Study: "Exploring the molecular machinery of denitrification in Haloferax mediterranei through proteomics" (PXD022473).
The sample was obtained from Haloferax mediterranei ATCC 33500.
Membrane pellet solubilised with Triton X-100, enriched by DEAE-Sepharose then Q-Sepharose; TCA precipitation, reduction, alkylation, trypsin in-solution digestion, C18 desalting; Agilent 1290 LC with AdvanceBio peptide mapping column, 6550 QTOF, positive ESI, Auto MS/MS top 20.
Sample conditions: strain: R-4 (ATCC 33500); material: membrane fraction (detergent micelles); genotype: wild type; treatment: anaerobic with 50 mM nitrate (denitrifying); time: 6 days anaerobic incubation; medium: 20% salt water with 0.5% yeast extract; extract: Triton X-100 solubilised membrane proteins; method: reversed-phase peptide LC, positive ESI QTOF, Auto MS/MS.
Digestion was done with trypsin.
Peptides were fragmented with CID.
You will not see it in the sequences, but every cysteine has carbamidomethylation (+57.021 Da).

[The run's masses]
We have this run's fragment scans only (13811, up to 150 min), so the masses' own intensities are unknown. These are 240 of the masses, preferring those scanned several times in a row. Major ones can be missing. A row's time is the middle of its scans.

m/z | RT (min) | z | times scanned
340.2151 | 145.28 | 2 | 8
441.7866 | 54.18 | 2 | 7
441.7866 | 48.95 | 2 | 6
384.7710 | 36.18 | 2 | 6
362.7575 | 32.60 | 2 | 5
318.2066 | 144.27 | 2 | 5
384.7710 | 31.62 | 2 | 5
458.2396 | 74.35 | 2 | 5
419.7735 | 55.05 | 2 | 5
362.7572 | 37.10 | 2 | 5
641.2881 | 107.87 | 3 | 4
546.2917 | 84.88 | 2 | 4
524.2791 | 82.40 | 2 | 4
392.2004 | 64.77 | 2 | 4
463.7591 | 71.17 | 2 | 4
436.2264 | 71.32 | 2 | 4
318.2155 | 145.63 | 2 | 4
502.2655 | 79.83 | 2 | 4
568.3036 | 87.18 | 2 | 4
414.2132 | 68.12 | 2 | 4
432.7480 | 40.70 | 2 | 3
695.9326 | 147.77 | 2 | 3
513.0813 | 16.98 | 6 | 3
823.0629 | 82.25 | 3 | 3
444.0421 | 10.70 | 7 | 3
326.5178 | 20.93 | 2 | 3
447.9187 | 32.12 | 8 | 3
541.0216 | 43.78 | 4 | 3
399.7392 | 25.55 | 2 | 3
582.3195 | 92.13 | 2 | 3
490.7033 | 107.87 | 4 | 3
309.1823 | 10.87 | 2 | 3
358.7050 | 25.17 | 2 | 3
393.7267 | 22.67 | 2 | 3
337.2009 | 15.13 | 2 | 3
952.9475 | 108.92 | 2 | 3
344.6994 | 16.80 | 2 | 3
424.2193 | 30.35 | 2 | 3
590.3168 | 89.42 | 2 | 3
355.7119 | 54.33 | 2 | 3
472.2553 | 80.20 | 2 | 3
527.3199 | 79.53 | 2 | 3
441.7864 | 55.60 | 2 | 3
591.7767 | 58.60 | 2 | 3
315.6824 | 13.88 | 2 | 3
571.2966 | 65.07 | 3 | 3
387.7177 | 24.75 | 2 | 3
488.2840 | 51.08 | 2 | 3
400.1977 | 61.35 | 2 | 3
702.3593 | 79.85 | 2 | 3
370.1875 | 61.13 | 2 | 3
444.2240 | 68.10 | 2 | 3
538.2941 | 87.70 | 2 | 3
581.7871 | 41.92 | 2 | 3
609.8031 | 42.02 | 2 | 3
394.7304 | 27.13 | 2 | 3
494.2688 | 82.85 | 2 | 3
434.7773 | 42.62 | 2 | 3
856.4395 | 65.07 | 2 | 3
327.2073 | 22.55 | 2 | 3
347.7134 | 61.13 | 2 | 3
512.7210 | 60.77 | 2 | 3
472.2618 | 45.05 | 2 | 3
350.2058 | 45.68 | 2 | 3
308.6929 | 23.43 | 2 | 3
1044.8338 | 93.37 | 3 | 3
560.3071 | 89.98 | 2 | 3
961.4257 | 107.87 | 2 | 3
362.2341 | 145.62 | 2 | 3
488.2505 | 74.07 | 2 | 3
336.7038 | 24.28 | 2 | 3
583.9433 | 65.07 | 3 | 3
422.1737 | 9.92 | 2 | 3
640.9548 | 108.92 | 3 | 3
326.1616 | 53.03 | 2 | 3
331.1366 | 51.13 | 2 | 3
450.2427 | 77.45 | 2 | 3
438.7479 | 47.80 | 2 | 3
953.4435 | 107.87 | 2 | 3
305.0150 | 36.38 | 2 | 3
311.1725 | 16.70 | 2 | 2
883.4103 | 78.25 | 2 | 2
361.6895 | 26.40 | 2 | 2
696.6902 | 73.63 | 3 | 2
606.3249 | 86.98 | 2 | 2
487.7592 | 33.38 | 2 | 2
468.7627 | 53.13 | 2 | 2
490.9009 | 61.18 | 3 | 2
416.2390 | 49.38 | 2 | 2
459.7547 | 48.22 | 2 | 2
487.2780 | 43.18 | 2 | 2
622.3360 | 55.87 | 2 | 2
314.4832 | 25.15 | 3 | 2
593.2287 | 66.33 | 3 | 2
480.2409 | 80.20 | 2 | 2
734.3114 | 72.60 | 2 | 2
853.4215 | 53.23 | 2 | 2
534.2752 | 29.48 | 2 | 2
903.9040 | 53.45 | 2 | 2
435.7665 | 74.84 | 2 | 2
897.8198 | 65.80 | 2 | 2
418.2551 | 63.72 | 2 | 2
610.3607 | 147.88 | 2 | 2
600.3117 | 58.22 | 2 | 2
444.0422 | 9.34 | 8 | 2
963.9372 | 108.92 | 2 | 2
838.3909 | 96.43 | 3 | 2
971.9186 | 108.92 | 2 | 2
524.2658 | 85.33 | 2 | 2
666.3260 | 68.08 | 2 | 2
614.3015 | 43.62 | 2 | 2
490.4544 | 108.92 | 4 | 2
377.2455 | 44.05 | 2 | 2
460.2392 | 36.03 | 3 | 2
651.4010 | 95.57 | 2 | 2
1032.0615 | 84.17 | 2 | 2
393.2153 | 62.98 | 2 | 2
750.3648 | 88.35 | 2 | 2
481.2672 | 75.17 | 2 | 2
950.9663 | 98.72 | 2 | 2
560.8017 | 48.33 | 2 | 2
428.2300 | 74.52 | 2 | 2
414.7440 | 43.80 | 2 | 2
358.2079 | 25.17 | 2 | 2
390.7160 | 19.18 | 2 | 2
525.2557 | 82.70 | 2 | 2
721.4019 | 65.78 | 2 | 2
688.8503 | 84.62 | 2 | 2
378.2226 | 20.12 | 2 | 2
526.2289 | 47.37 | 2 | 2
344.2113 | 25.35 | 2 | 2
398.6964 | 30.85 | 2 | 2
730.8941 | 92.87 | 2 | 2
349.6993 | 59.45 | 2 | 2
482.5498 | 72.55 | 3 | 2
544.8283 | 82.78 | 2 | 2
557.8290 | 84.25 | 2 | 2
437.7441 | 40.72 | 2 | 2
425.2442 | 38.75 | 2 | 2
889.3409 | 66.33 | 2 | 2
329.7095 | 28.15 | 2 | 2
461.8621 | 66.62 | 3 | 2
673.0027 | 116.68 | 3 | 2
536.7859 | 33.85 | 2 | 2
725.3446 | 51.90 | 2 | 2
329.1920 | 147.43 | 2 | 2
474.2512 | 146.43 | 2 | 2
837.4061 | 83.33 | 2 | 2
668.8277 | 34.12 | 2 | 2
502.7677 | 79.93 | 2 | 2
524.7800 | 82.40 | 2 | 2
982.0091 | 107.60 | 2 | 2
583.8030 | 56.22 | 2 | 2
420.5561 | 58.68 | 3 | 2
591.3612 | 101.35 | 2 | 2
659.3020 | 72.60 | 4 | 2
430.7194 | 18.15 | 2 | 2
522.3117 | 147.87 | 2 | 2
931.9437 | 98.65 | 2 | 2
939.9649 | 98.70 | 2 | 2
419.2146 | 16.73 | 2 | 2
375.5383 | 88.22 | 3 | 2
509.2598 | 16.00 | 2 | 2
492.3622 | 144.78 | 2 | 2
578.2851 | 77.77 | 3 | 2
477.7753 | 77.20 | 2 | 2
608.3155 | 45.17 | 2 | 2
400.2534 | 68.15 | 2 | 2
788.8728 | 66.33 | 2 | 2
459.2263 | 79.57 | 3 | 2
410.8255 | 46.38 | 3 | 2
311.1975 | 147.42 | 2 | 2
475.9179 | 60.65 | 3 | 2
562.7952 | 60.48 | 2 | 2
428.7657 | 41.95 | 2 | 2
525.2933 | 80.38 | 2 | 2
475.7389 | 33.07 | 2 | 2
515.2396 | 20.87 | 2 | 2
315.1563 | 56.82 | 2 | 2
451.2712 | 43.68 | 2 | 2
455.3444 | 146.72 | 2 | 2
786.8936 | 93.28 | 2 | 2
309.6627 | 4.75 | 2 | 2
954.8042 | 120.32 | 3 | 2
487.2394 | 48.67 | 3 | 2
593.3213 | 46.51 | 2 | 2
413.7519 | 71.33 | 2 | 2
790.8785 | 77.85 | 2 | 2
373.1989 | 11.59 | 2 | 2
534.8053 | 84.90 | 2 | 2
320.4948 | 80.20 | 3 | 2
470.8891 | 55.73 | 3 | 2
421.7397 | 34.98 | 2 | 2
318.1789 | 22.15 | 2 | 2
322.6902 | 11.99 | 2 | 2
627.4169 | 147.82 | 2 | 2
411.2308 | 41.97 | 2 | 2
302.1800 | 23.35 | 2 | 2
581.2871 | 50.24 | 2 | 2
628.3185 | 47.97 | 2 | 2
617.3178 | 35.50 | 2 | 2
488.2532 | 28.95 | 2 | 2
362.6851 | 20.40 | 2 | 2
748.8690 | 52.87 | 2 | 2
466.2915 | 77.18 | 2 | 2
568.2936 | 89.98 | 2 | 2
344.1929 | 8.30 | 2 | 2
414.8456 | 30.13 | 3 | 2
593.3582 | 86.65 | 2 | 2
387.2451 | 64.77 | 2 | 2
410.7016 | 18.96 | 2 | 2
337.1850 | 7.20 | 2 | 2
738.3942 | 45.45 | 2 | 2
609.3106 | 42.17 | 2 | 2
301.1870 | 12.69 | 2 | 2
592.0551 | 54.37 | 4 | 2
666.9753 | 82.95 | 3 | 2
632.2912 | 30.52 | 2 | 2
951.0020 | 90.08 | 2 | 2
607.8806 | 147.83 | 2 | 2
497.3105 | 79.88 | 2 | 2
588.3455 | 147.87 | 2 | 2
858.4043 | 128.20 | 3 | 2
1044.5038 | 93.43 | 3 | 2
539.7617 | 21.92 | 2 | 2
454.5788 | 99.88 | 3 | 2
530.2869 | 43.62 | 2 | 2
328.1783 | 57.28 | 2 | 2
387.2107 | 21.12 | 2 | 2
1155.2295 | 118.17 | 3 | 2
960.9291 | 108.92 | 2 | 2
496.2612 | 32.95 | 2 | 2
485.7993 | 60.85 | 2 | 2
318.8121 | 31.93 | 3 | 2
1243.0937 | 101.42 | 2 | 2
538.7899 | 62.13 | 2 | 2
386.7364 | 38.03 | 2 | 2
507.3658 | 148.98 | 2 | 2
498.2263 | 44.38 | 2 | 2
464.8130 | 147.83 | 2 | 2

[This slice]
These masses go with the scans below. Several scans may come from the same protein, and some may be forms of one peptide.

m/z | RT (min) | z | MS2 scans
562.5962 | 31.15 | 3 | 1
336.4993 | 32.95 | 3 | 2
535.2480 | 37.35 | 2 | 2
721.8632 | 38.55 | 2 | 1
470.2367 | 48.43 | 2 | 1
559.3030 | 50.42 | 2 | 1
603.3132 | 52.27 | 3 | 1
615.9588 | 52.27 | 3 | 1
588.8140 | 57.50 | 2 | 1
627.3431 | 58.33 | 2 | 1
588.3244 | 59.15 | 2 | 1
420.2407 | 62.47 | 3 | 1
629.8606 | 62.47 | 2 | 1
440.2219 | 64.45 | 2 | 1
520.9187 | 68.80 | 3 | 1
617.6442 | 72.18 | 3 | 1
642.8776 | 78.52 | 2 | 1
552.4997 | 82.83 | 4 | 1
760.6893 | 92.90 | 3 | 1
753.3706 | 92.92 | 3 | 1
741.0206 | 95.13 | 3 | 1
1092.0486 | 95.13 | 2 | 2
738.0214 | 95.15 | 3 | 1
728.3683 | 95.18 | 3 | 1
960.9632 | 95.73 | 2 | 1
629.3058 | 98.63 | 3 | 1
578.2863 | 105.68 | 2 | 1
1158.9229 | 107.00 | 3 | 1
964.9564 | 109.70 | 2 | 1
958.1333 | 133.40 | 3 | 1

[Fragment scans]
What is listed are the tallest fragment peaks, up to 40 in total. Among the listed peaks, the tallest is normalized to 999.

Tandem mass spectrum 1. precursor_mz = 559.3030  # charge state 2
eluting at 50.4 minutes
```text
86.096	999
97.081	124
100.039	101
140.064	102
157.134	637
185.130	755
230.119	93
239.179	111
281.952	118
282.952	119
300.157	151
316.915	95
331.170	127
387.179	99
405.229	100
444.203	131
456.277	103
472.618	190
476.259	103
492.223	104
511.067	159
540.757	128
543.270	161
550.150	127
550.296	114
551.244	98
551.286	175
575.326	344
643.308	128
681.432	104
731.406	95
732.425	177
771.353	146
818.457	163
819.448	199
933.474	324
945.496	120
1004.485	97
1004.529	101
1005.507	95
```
Proposed sequence: IADSGVVAVMR
Chance of being right: 99%
Alternative assignments: -
What each peak is: 86.10 [immonium L/I] | 185.13 [b2] | 157.13 [a2] | 575.33 [y5] | 933.47 [y9] | 818.46 [y8] | 543.27 [b6] | 300.16 [b3] | 444.20 [b5] | 550.30 [precursor-H2O(2+)] | 476.26 [y4] | 1004.53 [y10] | 405.23 [y3]

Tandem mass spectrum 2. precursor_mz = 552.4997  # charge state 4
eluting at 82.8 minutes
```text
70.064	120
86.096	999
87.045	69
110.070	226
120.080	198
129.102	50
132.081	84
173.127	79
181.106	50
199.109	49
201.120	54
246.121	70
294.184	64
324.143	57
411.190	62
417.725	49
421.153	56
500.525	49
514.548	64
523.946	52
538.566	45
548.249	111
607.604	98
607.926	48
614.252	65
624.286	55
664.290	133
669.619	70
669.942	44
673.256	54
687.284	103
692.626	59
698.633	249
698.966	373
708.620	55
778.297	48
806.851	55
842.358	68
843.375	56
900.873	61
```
Proposed sequence: no peptide assigned

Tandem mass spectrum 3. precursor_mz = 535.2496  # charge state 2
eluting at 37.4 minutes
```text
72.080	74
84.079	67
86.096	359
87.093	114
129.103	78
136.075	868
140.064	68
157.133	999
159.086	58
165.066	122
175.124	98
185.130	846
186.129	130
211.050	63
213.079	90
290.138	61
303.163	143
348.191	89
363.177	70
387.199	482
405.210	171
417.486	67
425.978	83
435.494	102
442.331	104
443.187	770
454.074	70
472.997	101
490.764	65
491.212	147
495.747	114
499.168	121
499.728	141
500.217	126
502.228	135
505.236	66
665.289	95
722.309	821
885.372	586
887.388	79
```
Proposed sequence: ALYGYDPDR
Chance of being right: 99%
Alternative assignments: -
What each peak is: 157.13 [a2] | 136.08 [immonium Y] | 185.13 [b2] | 722.31 [y6] | 443.19 [y7(2+)] | 885.37 [y7] | 387.20 [y3] | 86.10 [immonium L/I] | 405.21 [b4] | 491.21 [y8-NH3(2+)] | 499.73 [y8(2+)] | 502.23 [y4] | 665.29 [y5] | 348.19 [b3]

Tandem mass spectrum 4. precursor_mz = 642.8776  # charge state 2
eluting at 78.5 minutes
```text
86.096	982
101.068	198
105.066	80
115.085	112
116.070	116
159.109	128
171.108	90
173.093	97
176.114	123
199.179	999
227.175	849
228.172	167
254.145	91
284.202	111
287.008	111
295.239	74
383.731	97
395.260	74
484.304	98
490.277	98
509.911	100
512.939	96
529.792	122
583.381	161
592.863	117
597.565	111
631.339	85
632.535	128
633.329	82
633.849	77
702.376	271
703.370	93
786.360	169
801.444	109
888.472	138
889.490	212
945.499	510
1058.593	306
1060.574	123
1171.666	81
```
Proposed sequence: ILLGSVAEEVVR
Chance of being right: 99%
Alternative assignments: -
What each peak is: 199.18 [a2] | 86.10 [immonium L/I] | 227.18 [b2] | 945.50 [y9] | 702.38 [y6] | 583.38 [b6] | 888.47 [y8] | 529.79 [y10(2+)] | 801.44 [y7] | 631.34 [y5] | 1171.67 [y11]

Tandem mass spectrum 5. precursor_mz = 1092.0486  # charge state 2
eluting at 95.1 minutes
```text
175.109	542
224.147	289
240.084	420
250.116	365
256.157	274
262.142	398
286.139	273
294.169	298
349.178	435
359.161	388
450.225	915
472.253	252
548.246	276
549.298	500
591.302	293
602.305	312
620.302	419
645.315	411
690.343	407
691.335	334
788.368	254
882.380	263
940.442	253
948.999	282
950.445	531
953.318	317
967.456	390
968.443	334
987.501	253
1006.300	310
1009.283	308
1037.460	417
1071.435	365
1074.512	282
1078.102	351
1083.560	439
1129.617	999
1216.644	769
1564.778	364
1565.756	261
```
Proposed sequence: TAADFLANYSPEQILVTSSR
Chance of being right: 90%
Alternative assignments: -
What each peak is: 1129.62 [y10] | 450.23 [y4] | 1216.64 [y11] | 549.30 [y5] | 1083.56 [precursor-NH3(2+)] | 349.18 [y3] | 1037.46 [b10-NH3] | 690.34 [b7] | 967.46 [b9] | 359.16 [b4] | 1564.78 [y14]

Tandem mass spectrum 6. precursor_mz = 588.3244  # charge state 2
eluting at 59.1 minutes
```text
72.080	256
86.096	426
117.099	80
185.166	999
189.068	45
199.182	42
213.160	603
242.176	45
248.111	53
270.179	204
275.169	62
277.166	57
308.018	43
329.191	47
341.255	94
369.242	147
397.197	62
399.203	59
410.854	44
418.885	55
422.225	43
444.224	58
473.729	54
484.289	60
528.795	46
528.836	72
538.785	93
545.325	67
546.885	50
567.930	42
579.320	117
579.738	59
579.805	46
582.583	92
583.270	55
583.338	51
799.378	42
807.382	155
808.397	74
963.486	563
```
Proposed sequence: VIGVDVNGFGAK
Chance of being right: 90%
Alternative assignments: -
What each peak is: 213.16 [b2] | 963.49 [y10] | 86.10 [immonium L/I] | 72.08 [immonium V] | 270.18 [b3] | 369.24 [b4] | 538.79 [y11(2+)] | 275.17 [y3] | 473.73 [y10-NH3(2+)] | 583.34 [b6] | 579.81 [precursor-NH3(2+)]

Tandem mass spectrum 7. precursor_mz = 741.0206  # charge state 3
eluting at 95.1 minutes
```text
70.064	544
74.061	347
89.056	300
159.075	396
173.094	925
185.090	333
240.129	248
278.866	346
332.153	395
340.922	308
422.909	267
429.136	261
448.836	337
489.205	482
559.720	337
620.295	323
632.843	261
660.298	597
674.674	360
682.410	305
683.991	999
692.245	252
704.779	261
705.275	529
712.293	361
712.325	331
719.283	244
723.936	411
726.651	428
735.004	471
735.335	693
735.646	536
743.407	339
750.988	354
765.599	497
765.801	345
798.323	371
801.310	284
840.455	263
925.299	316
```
Proposed sequence: no confident match

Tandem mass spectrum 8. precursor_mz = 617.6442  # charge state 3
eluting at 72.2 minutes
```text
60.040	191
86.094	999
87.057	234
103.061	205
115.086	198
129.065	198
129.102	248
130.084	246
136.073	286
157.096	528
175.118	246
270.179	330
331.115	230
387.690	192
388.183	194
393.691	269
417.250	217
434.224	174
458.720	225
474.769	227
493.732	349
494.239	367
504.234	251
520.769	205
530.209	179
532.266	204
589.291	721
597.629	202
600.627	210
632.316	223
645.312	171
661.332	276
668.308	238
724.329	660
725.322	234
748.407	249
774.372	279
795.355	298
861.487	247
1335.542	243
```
Proposed sequence: [Carbamyl]-LLVGHGAGISENAGDELR
Chance of being right: 90%
Alternative assignments: -
What each peak is: 86.09 [immonium L/I] | 589.29 [y5] | 157.10 [b1] | 270.18 [b2] | 774.37 [y7] | 748.41 [b8] | 129.10 [a1] | 861.49 [b9] | 175.12 [y1] | 474.77 [b10(2+)] | 417.25 [y3] | 532.27 [y4] | 129.07 [GA internal] | 387.69 [y7(2+)]

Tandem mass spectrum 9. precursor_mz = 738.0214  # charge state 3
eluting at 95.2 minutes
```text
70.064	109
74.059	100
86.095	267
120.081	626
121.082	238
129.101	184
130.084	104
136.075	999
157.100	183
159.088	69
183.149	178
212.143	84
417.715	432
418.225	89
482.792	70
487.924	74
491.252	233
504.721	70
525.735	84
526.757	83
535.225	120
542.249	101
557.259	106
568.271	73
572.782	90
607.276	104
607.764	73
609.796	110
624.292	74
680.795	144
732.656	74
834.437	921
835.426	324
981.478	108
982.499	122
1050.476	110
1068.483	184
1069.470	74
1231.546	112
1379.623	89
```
Proposed sequence: unknown

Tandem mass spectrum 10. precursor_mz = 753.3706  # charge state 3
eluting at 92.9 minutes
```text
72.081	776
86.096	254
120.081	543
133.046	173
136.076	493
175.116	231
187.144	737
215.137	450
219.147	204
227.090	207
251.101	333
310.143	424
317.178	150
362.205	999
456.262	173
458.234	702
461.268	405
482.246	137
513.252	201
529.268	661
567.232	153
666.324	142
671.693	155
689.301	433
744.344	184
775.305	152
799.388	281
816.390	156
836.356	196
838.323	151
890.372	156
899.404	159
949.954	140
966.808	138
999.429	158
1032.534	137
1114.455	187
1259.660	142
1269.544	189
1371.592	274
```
Proposed sequence: TLFVPETVGTVDYFCAPGER
Chance of being right: 90%
Alternative assignments: -
What each peak is: 362.21 [b3] | 72.08 [immonium V] | 187.14 [a2] | 458.23 [y4] | 529.27 [y5] | 120.08 [immonium F] | 136.08 [immonium Y] | 215.14 [b2] | 689.30 [y6] | 461.27 [b4] | 1371.59 [y12] | 86.10 [immonium L/I] | 175.12 [y1] | 836.36 [y7] | 1114.46 [y9] | 899.40 [y16(2+)] | 999.43 [y8] | 1259.66 [b12]

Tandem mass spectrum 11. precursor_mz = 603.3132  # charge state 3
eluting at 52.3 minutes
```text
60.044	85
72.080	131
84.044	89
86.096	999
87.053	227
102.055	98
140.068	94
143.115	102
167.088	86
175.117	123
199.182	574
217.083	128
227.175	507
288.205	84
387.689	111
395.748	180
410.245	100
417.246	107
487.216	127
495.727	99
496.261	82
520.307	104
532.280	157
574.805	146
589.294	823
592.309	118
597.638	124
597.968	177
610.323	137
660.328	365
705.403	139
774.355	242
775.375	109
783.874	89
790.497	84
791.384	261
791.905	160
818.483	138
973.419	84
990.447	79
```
Against scan 8, the neutral mass is about 42.99 Da lighter. Recurring here: that scan's y1, y3, y5 and y7(2+). Moved by the same mass: scan 8's b8 to 705.40, b9 to 818.48.
Proposed sequence: LLVGHGAGISENAGDELR
Chance of being right: 99%
Alternative assignments: -
What each peak is: 86.10 [immonium L/I] | 589.29 [y5] | 199.18 [a2] | 227.18 [b2] | 660.33 [y6] | 791.38 [y16(2+)] | 597.97 [precursor-NH3(3+) M+1] | 574.81 [b12(2+)] | 705.40 [b8] | 818.48 [b9] | 610.32 [b13(2+)] | 72.08 [immonium V] | 217.08 [SE internal] | 487.22 [y9-NH3(2+)] | 597.64 [precursor-NH3(3+)] | 175.12 [y1] | 387.69 [y7(2+)] | 417.25 [y3] | 495.73 [y9(2+)] | 102.06 [immonium E] | 84.04 [immonium E-H2O] | 60.04 [immonium S] | 288.21 [y2] | 973.42 [y9-NH3] | 790.50 [a9] | 990.45 [y9]

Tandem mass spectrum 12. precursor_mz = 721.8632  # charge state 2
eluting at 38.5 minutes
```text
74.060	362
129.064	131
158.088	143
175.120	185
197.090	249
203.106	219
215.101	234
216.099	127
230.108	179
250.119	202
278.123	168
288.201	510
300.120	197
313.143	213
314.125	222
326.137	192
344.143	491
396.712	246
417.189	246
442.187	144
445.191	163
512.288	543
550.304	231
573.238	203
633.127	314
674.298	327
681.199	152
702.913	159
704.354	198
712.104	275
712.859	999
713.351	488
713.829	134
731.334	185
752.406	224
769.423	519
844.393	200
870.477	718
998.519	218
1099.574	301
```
Proposed sequence: [Acetyl]-ATETQTGLSSHIR
Chance of being right: 99%
Alternative assignments: -
What each peak is: 712.86 [precursor-H2O(2+)] | 870.48 [y8] | 512.29 [y4] | 769.42 [y7] | 288.20 [y2] | 344.14 [b3] | 713.35 [precursor-NH3(2+)] | 74.06 [immonium T] | 674.30 [b6] | 1099.57 [y10] | 197.09 [b2-H2O] | 215.10 [b2] | 550.30 [y10(2+)] | 752.41 [y7-NH3] | 998.52 [y9] | 573.24 [b5] | 844.39 [b8] | 326.14 [b3-H2O] | 175.12 [y1] | 731.33 [b7] | 445.19 [b4] | 158.09 [y1-NH3]

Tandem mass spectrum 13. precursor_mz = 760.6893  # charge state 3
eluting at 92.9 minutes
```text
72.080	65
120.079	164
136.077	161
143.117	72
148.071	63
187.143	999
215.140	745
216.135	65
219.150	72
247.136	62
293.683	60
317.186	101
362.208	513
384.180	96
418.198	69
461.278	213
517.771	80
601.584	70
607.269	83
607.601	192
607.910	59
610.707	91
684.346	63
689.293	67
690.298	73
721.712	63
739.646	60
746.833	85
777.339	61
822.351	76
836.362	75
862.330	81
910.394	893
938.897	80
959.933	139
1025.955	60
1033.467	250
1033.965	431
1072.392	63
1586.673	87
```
Proposed sequence: TLFVPETVGTVDYFCAPGER and a sodium ion in place of a proton (+21.982 Da), position not fixed by the fragments
Chance of being right: 40%
Alternative assignments: other (prob. 60%)
What each peak is: 187.14 [a2] | 910.39 [y16(2+)] | 215.14 [b2] | 362.21 [b3] | 1033.97 [y18(2+) M+1] | 1033.47 [y18(2+)] | 461.28 [b4] | 120.08 [immonium F] | 136.08 [immonium Y] | 959.93 [y17(2+)] | 746.83 [y13(2+)] | 836.36 [y7] | 689.29 [y6] | 72.08 [immonium V]

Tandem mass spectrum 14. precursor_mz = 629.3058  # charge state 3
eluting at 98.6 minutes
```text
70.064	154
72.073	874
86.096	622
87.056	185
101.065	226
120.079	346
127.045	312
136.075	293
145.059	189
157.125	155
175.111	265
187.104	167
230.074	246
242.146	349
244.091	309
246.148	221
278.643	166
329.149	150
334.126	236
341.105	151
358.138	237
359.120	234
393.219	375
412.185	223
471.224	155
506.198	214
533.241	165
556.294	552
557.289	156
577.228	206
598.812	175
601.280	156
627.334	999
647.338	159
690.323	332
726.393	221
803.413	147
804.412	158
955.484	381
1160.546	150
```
Proposed sequence: GDADFALIQNDVAYFAR
Chance of being right: 99%
Alternative assignments: -
What each peak is: 627.33 [y5] | 86.10 [immonium L/I] | 556.29 [y4] | 393.22 [y3] | 120.08 [immonium F] | 244.09 [b3] | 136.08 [immonium Y] | 358.14 [QND internal] | 359.12 [b4] | 726.39 [y6] | 506.20 [b5] | 577.23 [b6] | 145.06 [a2] | 87.06 [immonium N] | 598.81 [y10(2+)] | 278.64 [y4(2+)] | 471.22 [IQND internal] | 341.11 [b4-H2O] | 329.15 [NDV internal]

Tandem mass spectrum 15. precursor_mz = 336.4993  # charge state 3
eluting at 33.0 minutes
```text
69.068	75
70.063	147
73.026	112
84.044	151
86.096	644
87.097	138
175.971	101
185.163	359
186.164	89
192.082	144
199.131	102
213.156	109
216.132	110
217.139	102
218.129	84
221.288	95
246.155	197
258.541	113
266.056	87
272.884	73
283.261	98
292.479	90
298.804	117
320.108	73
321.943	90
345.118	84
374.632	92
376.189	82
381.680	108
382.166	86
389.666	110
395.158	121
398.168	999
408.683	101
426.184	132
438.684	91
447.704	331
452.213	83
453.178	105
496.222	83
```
Proposed sequence: no confident match

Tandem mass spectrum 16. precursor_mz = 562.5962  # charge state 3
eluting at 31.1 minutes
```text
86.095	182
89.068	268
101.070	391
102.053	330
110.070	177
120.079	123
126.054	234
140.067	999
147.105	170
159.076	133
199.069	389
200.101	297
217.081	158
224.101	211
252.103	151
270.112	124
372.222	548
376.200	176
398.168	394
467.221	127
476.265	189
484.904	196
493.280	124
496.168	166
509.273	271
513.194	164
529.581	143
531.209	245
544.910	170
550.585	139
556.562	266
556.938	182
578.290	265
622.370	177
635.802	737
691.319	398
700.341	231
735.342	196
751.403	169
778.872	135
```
Proposed sequence: ESAQDGM[Oxidation]SIELHPGAK
Chance of being right: 99%
Alternative assignments: -
What each peak is: 635.80 [y12(2+)] | 372.22 [y4] | 691.32 [y13-NH3(2+)] | 398.17 [b4-H2O] | 101.07 [immonium Q] | 199.07 [b2-H2O] | 102.05 [a1] | 200.10 [AQ internal] | 509.27 [y5] | 578.29 [y11(2+)] | 531.21 [b5] | 735.34 [y14(2+)] | 476.27 [y9(2+)] | 86.10 [immonium L/I] | 110.07 [immonium H] | 622.37 [y6] | 376.20 [y7(2+)] | 751.40 [y7] | 513.19 [b5-H2O] | 217.08 [b2] | 778.87 [y15(2+)] | 159.08 [SA internal] | 270.11 [b3-H2O]

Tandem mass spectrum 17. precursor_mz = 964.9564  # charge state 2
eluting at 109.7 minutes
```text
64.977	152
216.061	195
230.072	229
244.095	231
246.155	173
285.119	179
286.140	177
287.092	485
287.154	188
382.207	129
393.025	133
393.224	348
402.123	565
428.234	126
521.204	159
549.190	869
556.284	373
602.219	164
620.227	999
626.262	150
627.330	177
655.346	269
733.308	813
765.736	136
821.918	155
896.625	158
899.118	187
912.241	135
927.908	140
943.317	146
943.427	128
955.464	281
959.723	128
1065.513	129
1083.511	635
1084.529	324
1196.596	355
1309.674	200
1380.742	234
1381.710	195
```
Against scan 14, the neutral mass is about 43.00 Da heavier. The peaks in common include that scan's y3, y4 and y5. Shifted by that mass: scan 14's b3 to 287.09, b4 to 402.12, b5 to 549.19, b6 to 620.23.
Proposed sequence: [Carbamyl]-GDADFALIQNDVAYFAR
Chance of being right: 90%
Alternative assignments: -
What each peak is: 620.23 [b6] | 549.19 [b5] | 733.31 [b7] | 1083.51 [y9] | 402.12 [b4] | 287.09 [b3] | 556.28 [y4] | 1196.60 [y10] | 393.22 [y3] | 955.46 [y8] | 655.35 [y11(2+)] | 1380.74 [y12] | 1309.67 [y11] | 216.06 [b2] | 627.33 [y5] | 286.14 [DVA internal] | 246.16 [y2] | 602.22 [b6-H2O] | 821.92 [y14(2+)] | 1065.51 [y9-H2O]

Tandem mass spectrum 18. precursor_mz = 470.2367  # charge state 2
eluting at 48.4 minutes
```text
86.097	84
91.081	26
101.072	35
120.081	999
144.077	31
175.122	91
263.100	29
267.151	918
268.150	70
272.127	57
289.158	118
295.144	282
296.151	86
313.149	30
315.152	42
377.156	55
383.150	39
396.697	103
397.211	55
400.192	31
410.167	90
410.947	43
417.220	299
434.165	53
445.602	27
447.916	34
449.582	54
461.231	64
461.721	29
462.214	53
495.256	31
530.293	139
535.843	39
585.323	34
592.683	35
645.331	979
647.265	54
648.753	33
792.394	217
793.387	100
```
Proposed sequence: FFDIQNR
Chance of being right: 99%
Alternative assignments: -
What each peak is: 120.08 [immonium F] | 645.33 [y5] | 267.15 [a2] | 417.22 [y3] | 295.14 [b2] | 792.39 [y6] | 289.16 [y2] | 396.70 [y6(2+)] | 175.12 [y1] | 410.17 [b3] | 86.10 [immonium L/I] | 461.23 [precursor-H2O(2+)] | 101.07 [immonium Q] | 400.19 [y3-NH3] | 263.10 [FD internal] | 461.72 [precursor-NH3(2+)]

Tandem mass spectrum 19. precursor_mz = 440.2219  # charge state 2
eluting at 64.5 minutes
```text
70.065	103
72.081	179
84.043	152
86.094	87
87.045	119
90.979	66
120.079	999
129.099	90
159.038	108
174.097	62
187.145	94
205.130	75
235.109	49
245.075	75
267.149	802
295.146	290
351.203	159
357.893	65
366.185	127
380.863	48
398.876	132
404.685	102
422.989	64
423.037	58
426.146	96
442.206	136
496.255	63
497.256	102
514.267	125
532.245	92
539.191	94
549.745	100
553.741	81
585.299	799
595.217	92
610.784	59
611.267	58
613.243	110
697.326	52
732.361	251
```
Proposed sequence: FFAYFGK
Chance of being right: 95%
Alternative assignments: -
What each peak is: 120.08 [immonium F] | 267.15 [a2] | 585.30 [y5] | 295.15 [b2] | 732.36 [y6] | 351.20 [y3] | 366.19 [b3] | 514.27 [y4] | 496.26 [y4-H2O] | 235.11 [AY internal]

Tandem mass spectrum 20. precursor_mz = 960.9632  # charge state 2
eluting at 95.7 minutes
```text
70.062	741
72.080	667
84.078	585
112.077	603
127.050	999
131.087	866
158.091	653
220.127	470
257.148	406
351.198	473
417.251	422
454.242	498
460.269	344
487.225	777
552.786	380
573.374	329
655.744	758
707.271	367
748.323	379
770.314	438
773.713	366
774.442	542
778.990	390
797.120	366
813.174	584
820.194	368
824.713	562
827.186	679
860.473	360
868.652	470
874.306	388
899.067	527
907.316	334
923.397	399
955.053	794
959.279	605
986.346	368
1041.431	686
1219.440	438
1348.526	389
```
Proposed sequence: no reliable match

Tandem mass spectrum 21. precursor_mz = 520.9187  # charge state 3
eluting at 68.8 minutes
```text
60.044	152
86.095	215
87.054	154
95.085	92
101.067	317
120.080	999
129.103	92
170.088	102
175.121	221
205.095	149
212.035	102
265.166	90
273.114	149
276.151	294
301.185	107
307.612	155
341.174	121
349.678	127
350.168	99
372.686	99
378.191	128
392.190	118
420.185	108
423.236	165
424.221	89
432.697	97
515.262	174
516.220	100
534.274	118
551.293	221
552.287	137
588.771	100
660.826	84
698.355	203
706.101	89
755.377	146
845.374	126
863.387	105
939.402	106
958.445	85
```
Proposed sequence: FGNTLADSGFQTFR
Chance of being right: 99%
Alternative assignments: -
What each peak is: 120.08 [immonium F] | 276.15 [y4(2+)] | 551.29 [y4] | 175.12 [y1] | 86.10 [immonium L/I] | 698.36 [y5] | 515.26 [b5-H2O] | 423.24 [y3] | 87.05 [immonium N] | 60.04 [immonium S] | 205.10 [b2] | 755.38 [y6] | 378.19 [y6(2+)] | 349.68 [y5(2+)] | 845.37 [b9-H2O] | 341.17 [y5-NH3(2+)] | 392.19 [a4] | 534.27 [y4-NH3] | 420.19 [b4] | 863.39 [b9]

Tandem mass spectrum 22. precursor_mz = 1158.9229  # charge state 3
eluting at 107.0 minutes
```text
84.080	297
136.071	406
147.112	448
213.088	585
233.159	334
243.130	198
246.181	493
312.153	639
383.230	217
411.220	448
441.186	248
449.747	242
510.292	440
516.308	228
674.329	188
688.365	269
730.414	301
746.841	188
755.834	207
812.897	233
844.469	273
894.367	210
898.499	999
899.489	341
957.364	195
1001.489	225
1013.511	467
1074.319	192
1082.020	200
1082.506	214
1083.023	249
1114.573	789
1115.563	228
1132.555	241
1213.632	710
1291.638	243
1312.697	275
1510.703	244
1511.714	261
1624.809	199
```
Proposed sequence: FIPGTLTNPDYAGYIEPDVVVVTDPIGDAQAVK
Chance of being right: 90%
Alternative assignments: -
What each peak is: 898.50 [y9] | 1114.57 [y11] | 1213.63 [y12] | 312.15 [PDV internal] | 246.18 [y2] | 1013.51 [y10] | 411.22 [PDVV internal] | 147.11 [y1] | 510.29 [PDVVV internal] | 233.16 [a2] | 730.41 [b7] | 84.08 [immonium K-NH3] | 1312.70 [y13] | 844.47 [b8] | 688.37 [y7] | 1511.71 [b14 M+1] | 1510.70 [b14] | 449.75 [y9(2+)] | 516.31 [y5]

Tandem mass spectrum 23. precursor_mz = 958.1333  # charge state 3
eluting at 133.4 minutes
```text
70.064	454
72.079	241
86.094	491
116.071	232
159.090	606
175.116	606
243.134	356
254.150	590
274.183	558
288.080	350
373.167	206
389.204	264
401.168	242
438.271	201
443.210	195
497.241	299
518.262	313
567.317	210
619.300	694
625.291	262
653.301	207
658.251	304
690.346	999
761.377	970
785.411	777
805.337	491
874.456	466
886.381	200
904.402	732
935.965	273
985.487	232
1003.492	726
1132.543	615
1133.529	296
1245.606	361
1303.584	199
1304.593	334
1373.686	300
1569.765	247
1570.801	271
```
Proposed sequence: N[Deamidated]GDIDAAFVVGGWPVGAIEELAATEDVR
Chance of being right: 95%
Alternative assignments: -
What each peak is: 690.35 [y6] | 761.38 [y7] | 785.41 [y15(2+)] | 904.40 [b9] | 1003.49 [b10] | 619.30 [y5] | 1132.54 [y10] | 159.09 [immonium W] | 175.12 [y1] | 254.15 [PVG internal] | 274.18 [y2] | 805.34 [b8] | 86.09 [immonium L/I] | 874.46 [y8] | 70.06 [immonium P] | 243.13 [IE internal] | 288.08 [b3] | 518.26 [y4] | 1373.69 [y13] | 401.17 [b4] | 72.08 [immonium V] | 985.49 [y9-H2O] | 438.27 [PVGAI internal] | 886.38 [b9-H2O] | 1303.58 [b13] | 443.21 [AIEE internal]

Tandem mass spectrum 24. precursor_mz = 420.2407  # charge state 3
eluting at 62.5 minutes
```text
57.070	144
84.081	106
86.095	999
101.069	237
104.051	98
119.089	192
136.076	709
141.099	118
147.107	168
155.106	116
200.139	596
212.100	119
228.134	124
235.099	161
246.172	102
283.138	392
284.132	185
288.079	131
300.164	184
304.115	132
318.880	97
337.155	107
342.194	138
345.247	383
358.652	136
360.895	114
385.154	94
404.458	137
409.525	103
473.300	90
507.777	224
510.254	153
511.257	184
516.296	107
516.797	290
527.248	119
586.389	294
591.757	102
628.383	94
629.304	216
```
Proposed sequence: NLPNAYIQVVK
Chance of being right: 90%
Alternative assignments: -
What each peak is: 86.10 [immonium L/I] | 136.08 [immonium Y] | 200.14 [a2] | 283.14 [PNA internal] | 345.25 [y3] | 586.39 [y5] | 101.07 [immonium Q] | 507.78 [y9-NH3(2+)] | 228.13 [b2] | 516.30 [y9(2+)] | 84.08 [immonium K-NH3] | 473.30 [y4]

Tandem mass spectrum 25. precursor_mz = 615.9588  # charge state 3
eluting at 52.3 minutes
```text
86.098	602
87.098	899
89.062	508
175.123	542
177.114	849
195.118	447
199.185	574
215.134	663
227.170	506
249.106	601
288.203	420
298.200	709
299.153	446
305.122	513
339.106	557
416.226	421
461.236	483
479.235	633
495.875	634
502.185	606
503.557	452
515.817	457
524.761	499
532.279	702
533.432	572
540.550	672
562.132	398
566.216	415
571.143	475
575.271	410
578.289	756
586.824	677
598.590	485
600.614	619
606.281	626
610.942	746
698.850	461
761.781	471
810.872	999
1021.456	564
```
Proposed sequence: LLVGHGAGISENAGDELR and a calcium ion in place of two protons (+37.947 Da), position not fixed by the fragments
Chance of being right: 35%
Alternative assignments: other (prob. 65%)
What each peak is: 532.28 [y4] | 86.10 [immonium L/I] | 288.20 [y2]

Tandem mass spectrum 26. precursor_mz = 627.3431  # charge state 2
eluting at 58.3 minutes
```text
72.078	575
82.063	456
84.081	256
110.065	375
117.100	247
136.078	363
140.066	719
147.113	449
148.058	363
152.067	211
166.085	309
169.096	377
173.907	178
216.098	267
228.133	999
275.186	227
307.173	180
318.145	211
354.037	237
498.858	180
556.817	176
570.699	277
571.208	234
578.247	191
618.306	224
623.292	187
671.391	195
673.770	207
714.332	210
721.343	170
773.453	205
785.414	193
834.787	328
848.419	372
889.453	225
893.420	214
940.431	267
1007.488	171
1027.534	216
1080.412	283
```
Proposed sequence: unassigned

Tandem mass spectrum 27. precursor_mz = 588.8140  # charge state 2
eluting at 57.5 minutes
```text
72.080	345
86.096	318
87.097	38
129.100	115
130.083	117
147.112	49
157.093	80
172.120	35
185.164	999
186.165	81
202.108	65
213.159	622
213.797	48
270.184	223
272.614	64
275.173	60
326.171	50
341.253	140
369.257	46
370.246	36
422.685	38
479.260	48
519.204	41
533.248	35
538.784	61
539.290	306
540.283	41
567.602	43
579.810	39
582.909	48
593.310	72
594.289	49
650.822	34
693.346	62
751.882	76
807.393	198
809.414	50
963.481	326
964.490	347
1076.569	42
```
Compared with scan 6, this peptide measures about 0.98 Da heavier. Shared peaks include scan 6's b2, b3 and y3.
Proposed sequence: VIGVDVN[Deamidated]GFGAK
Chance of being right: 75%
Alternative assignments: VIGVDVNGFGAK at M+1 (prob. 10%); other (prob. 15%)
What each peak is (top candidate): 185.16 [a2] | 213.16 [b2] | 964.49 [y10] | 72.08 [immonium V] | 86.10 [immonium L/I] | 539.29 [y11(2+)] | 270.18 [b3] | 693.35 [y7] | 275.17 [y3] | 147.11 [y1] | 594.29 [y6] | 479.26 [y5] | 369.26 [b4] | 579.81 [precursor-H2O(2+)]

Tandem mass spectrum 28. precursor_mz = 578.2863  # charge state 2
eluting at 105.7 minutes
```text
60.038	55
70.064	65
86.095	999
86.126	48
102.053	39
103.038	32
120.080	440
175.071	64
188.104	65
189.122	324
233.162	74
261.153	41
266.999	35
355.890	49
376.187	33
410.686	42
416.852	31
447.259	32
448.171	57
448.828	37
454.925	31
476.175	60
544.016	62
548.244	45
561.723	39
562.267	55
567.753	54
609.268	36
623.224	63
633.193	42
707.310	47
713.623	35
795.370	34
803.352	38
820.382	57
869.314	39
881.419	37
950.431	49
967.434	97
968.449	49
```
Proposed sequence: SSGNFVDLFLG
Chance of being right: 50%
Alternative assignments: other (prob. 50%)
What each peak is: 86.10 [immonium L/I] | 120.08 [immonium F] | 189.12 [y2] | 967.43 [b9] | 175.07 [b2] | 476.18 [b5-NH3] | 820.38 [b8] | 950.43 [b9-NH3] | 707.31 [b7] | 803.35 [b8-NH3] | 376.19 [DLF internal]

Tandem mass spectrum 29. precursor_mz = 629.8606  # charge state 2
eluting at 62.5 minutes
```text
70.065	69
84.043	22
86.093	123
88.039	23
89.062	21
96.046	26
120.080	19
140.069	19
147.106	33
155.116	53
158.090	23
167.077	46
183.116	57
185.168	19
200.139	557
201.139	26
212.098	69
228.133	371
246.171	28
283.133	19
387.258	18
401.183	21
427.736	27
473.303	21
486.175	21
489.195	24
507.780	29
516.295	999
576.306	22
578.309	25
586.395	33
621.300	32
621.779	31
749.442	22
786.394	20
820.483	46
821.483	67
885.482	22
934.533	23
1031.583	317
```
Same neutral mass as scan 24, at another charge and at about the same time. Shared peaks include scan 24's b2, y4, y5 and y9(2+).
Proposed sequence: NLPNAYIQVVK
Chance of being right: 99%
Alternative assignments: -
What each peak is: 516.30 [y9(2+)] | 200.14 [a2] | 228.13 [b2] | 1031.58 [y9] | 86.09 [immonium L/I] | 70.07 [immonium P] | 820.48 [y7] | 586.40 [y5] | 507.78 [y9-NH3(2+)] | 934.53 [y8] | 749.44 [y6] | 84.04 [immonium Q-NH3] | 473.30 [y4]

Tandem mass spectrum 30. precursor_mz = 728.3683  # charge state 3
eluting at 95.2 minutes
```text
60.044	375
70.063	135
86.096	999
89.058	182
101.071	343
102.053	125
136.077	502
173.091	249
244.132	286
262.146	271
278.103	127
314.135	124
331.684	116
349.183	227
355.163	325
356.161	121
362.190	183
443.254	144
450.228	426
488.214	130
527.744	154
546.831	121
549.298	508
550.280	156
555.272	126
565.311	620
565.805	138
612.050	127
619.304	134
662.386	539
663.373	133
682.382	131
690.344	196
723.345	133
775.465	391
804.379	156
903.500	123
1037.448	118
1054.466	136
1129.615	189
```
Same neutral mass as scan 5, at another charge and at about the same time. Recurring here: scan 5's b7, y3, y4, y5 and y10.
Proposed sequence: TAADFLANYSPEQILVTSSR
Chance of being right: 99%
Alternative assignments: -
What each peak is: 86.10 [immonium L/I] | 565.31 [y10(2+)] | 662.39 [y6] | 549.30 [y5] | 136.08 [immonium Y] | 450.23 [y4] | 775.47 [y7] | 60.04 [immonium S] | 101.07 [immonium Q] | 244.13 [b3] | 262.15 [y2] | 173.09 [b2] | 349.18 [y3] | 690.34 [b7] | 1129.62 [y10] | 804.38 [b8] | 443.25 [y8-H2O(2+)] | 1054.47 [b10] | 70.06 [immonium P] | 619.30 [b6] | 488.21 [b5-H2O] | 102.05 [immonium E] | 314.14 [SPE internal] | 1037.45 [b10-NH3]

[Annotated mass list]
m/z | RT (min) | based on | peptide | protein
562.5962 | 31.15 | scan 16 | ESAQDGM[Oxidation]SIELHPGAK | imp
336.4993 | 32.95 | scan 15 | no label | -
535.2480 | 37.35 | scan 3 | ALYGYDPDR | MBL fold metallo-hydrolase (M0J968)
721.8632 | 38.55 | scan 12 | [Acetyl]-ATETQTGLSSHIR | Uncharacterized protein (I3R1L5)
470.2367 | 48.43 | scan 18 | FFDIQNR | Nucleic acid-binding protein (I3R222)
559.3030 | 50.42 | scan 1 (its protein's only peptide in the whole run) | IADSGVVAVMR | kdgA1 (rests on one peptide)
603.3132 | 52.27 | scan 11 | LLVGHGAGISENAGDELR | MBL fold metallo-hydrolase (M0J968)
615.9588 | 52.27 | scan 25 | LLVGHGAGISENAGDELR plus a calcium ion in place of two protons (+37.947 Da), site not determined (only a guess) | MBL fold metallo-hydrolase (M0J968), if the peptide is right
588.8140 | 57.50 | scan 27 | VIGVDVN[Deamidated]GFGAK (uncertain) | Uncharacterized protein (I3R1L5)
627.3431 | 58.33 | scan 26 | no label | -
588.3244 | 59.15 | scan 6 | VIGVDVNGFGAK | Uncharacterized protein (I3R1L5)
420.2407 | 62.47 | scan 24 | NLPNAYIQVVK | MBL fold metallo-hydrolase (M0J968)
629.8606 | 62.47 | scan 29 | NLPNAYIQVVK | MBL fold metallo-hydrolase (M0J968)
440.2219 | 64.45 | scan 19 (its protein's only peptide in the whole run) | FFAYFGK | crtI (rests on one peptide)
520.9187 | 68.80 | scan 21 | FGNTLADSGFQTFR | MBL fold metallo-hydrolase (M0J968)
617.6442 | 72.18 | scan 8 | [Carbamyl]-LLVGHGAGISENAGDELR | MBL fold metallo-hydrolase (M0J968)
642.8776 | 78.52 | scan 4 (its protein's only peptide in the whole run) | ILLGSVAEEVVR | usp24 (rests on one peptide)
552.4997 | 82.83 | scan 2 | no label | -
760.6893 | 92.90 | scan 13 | TLFVPETVGTVDYFCAPGER plus a sodium ion in place of a proton (+21.982 Da), site not determined (only a guess) | MBL fold metallo-hydrolase (M0J968), if the peptide is right
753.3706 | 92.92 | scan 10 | TLFVPETVGTVDYFCAPGER | MBL fold metallo-hydrolase (M0J968)
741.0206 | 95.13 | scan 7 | no label | -
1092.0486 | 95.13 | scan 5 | TAADFLANYSPEQILVTSSR | rps2P
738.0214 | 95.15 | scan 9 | no label | -
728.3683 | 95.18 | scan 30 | TAADFLANYSPEQILVTSSR | rps2P
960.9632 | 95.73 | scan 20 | no label | -
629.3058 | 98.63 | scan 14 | GDADFALIQNDVAYFAR | imp
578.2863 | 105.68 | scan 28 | SSGNFVDLFLG (uncertain) | Nucleic acid-binding protein (I3R222), if the peptide is right
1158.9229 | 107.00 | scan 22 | FIPGTLTNPDYAGYIEPDVVVVTDPIGDAQAVK | rps2P
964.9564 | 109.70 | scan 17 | [Carbamyl]-GDADFALIQNDVAYFAR | imp
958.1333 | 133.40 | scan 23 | N[Deamidated]GDIDAAFVVGGWPVGAIEELAATEDVR | imp

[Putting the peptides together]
- Scans 3, 8, 10, 11, 21, 24 and 29: 5 peptides of MBL fold metallo-hydrolase (C439_02602, M0J968). These scans cover residues 119-132, 153-172, 187-213 and 222-232 of its 237 residues. Scans 13 and 25 may belong here too.
- Scans 5, 22 and 30: 2 peptides of Small ribosomal subunit protein uS2 (rps2P, I3R899). These scans cover residues 121-140 and 163-195 of its 261 residues.
- Scans 6, 12 and 27: 2 peptides of Uncharacterized protein (HFX_0389, I3R1L5). These scans cover residues 2-14 and 66-77 of its 104 residues.
- Scans 14, 16, 17 and 23: 3 peptides of C4-dicarboxylate ABC transporter substrate-binding protein (imp, I3R8S8). These scans cover residues 106-122, 211-238 and 317-332 of its 336 residues.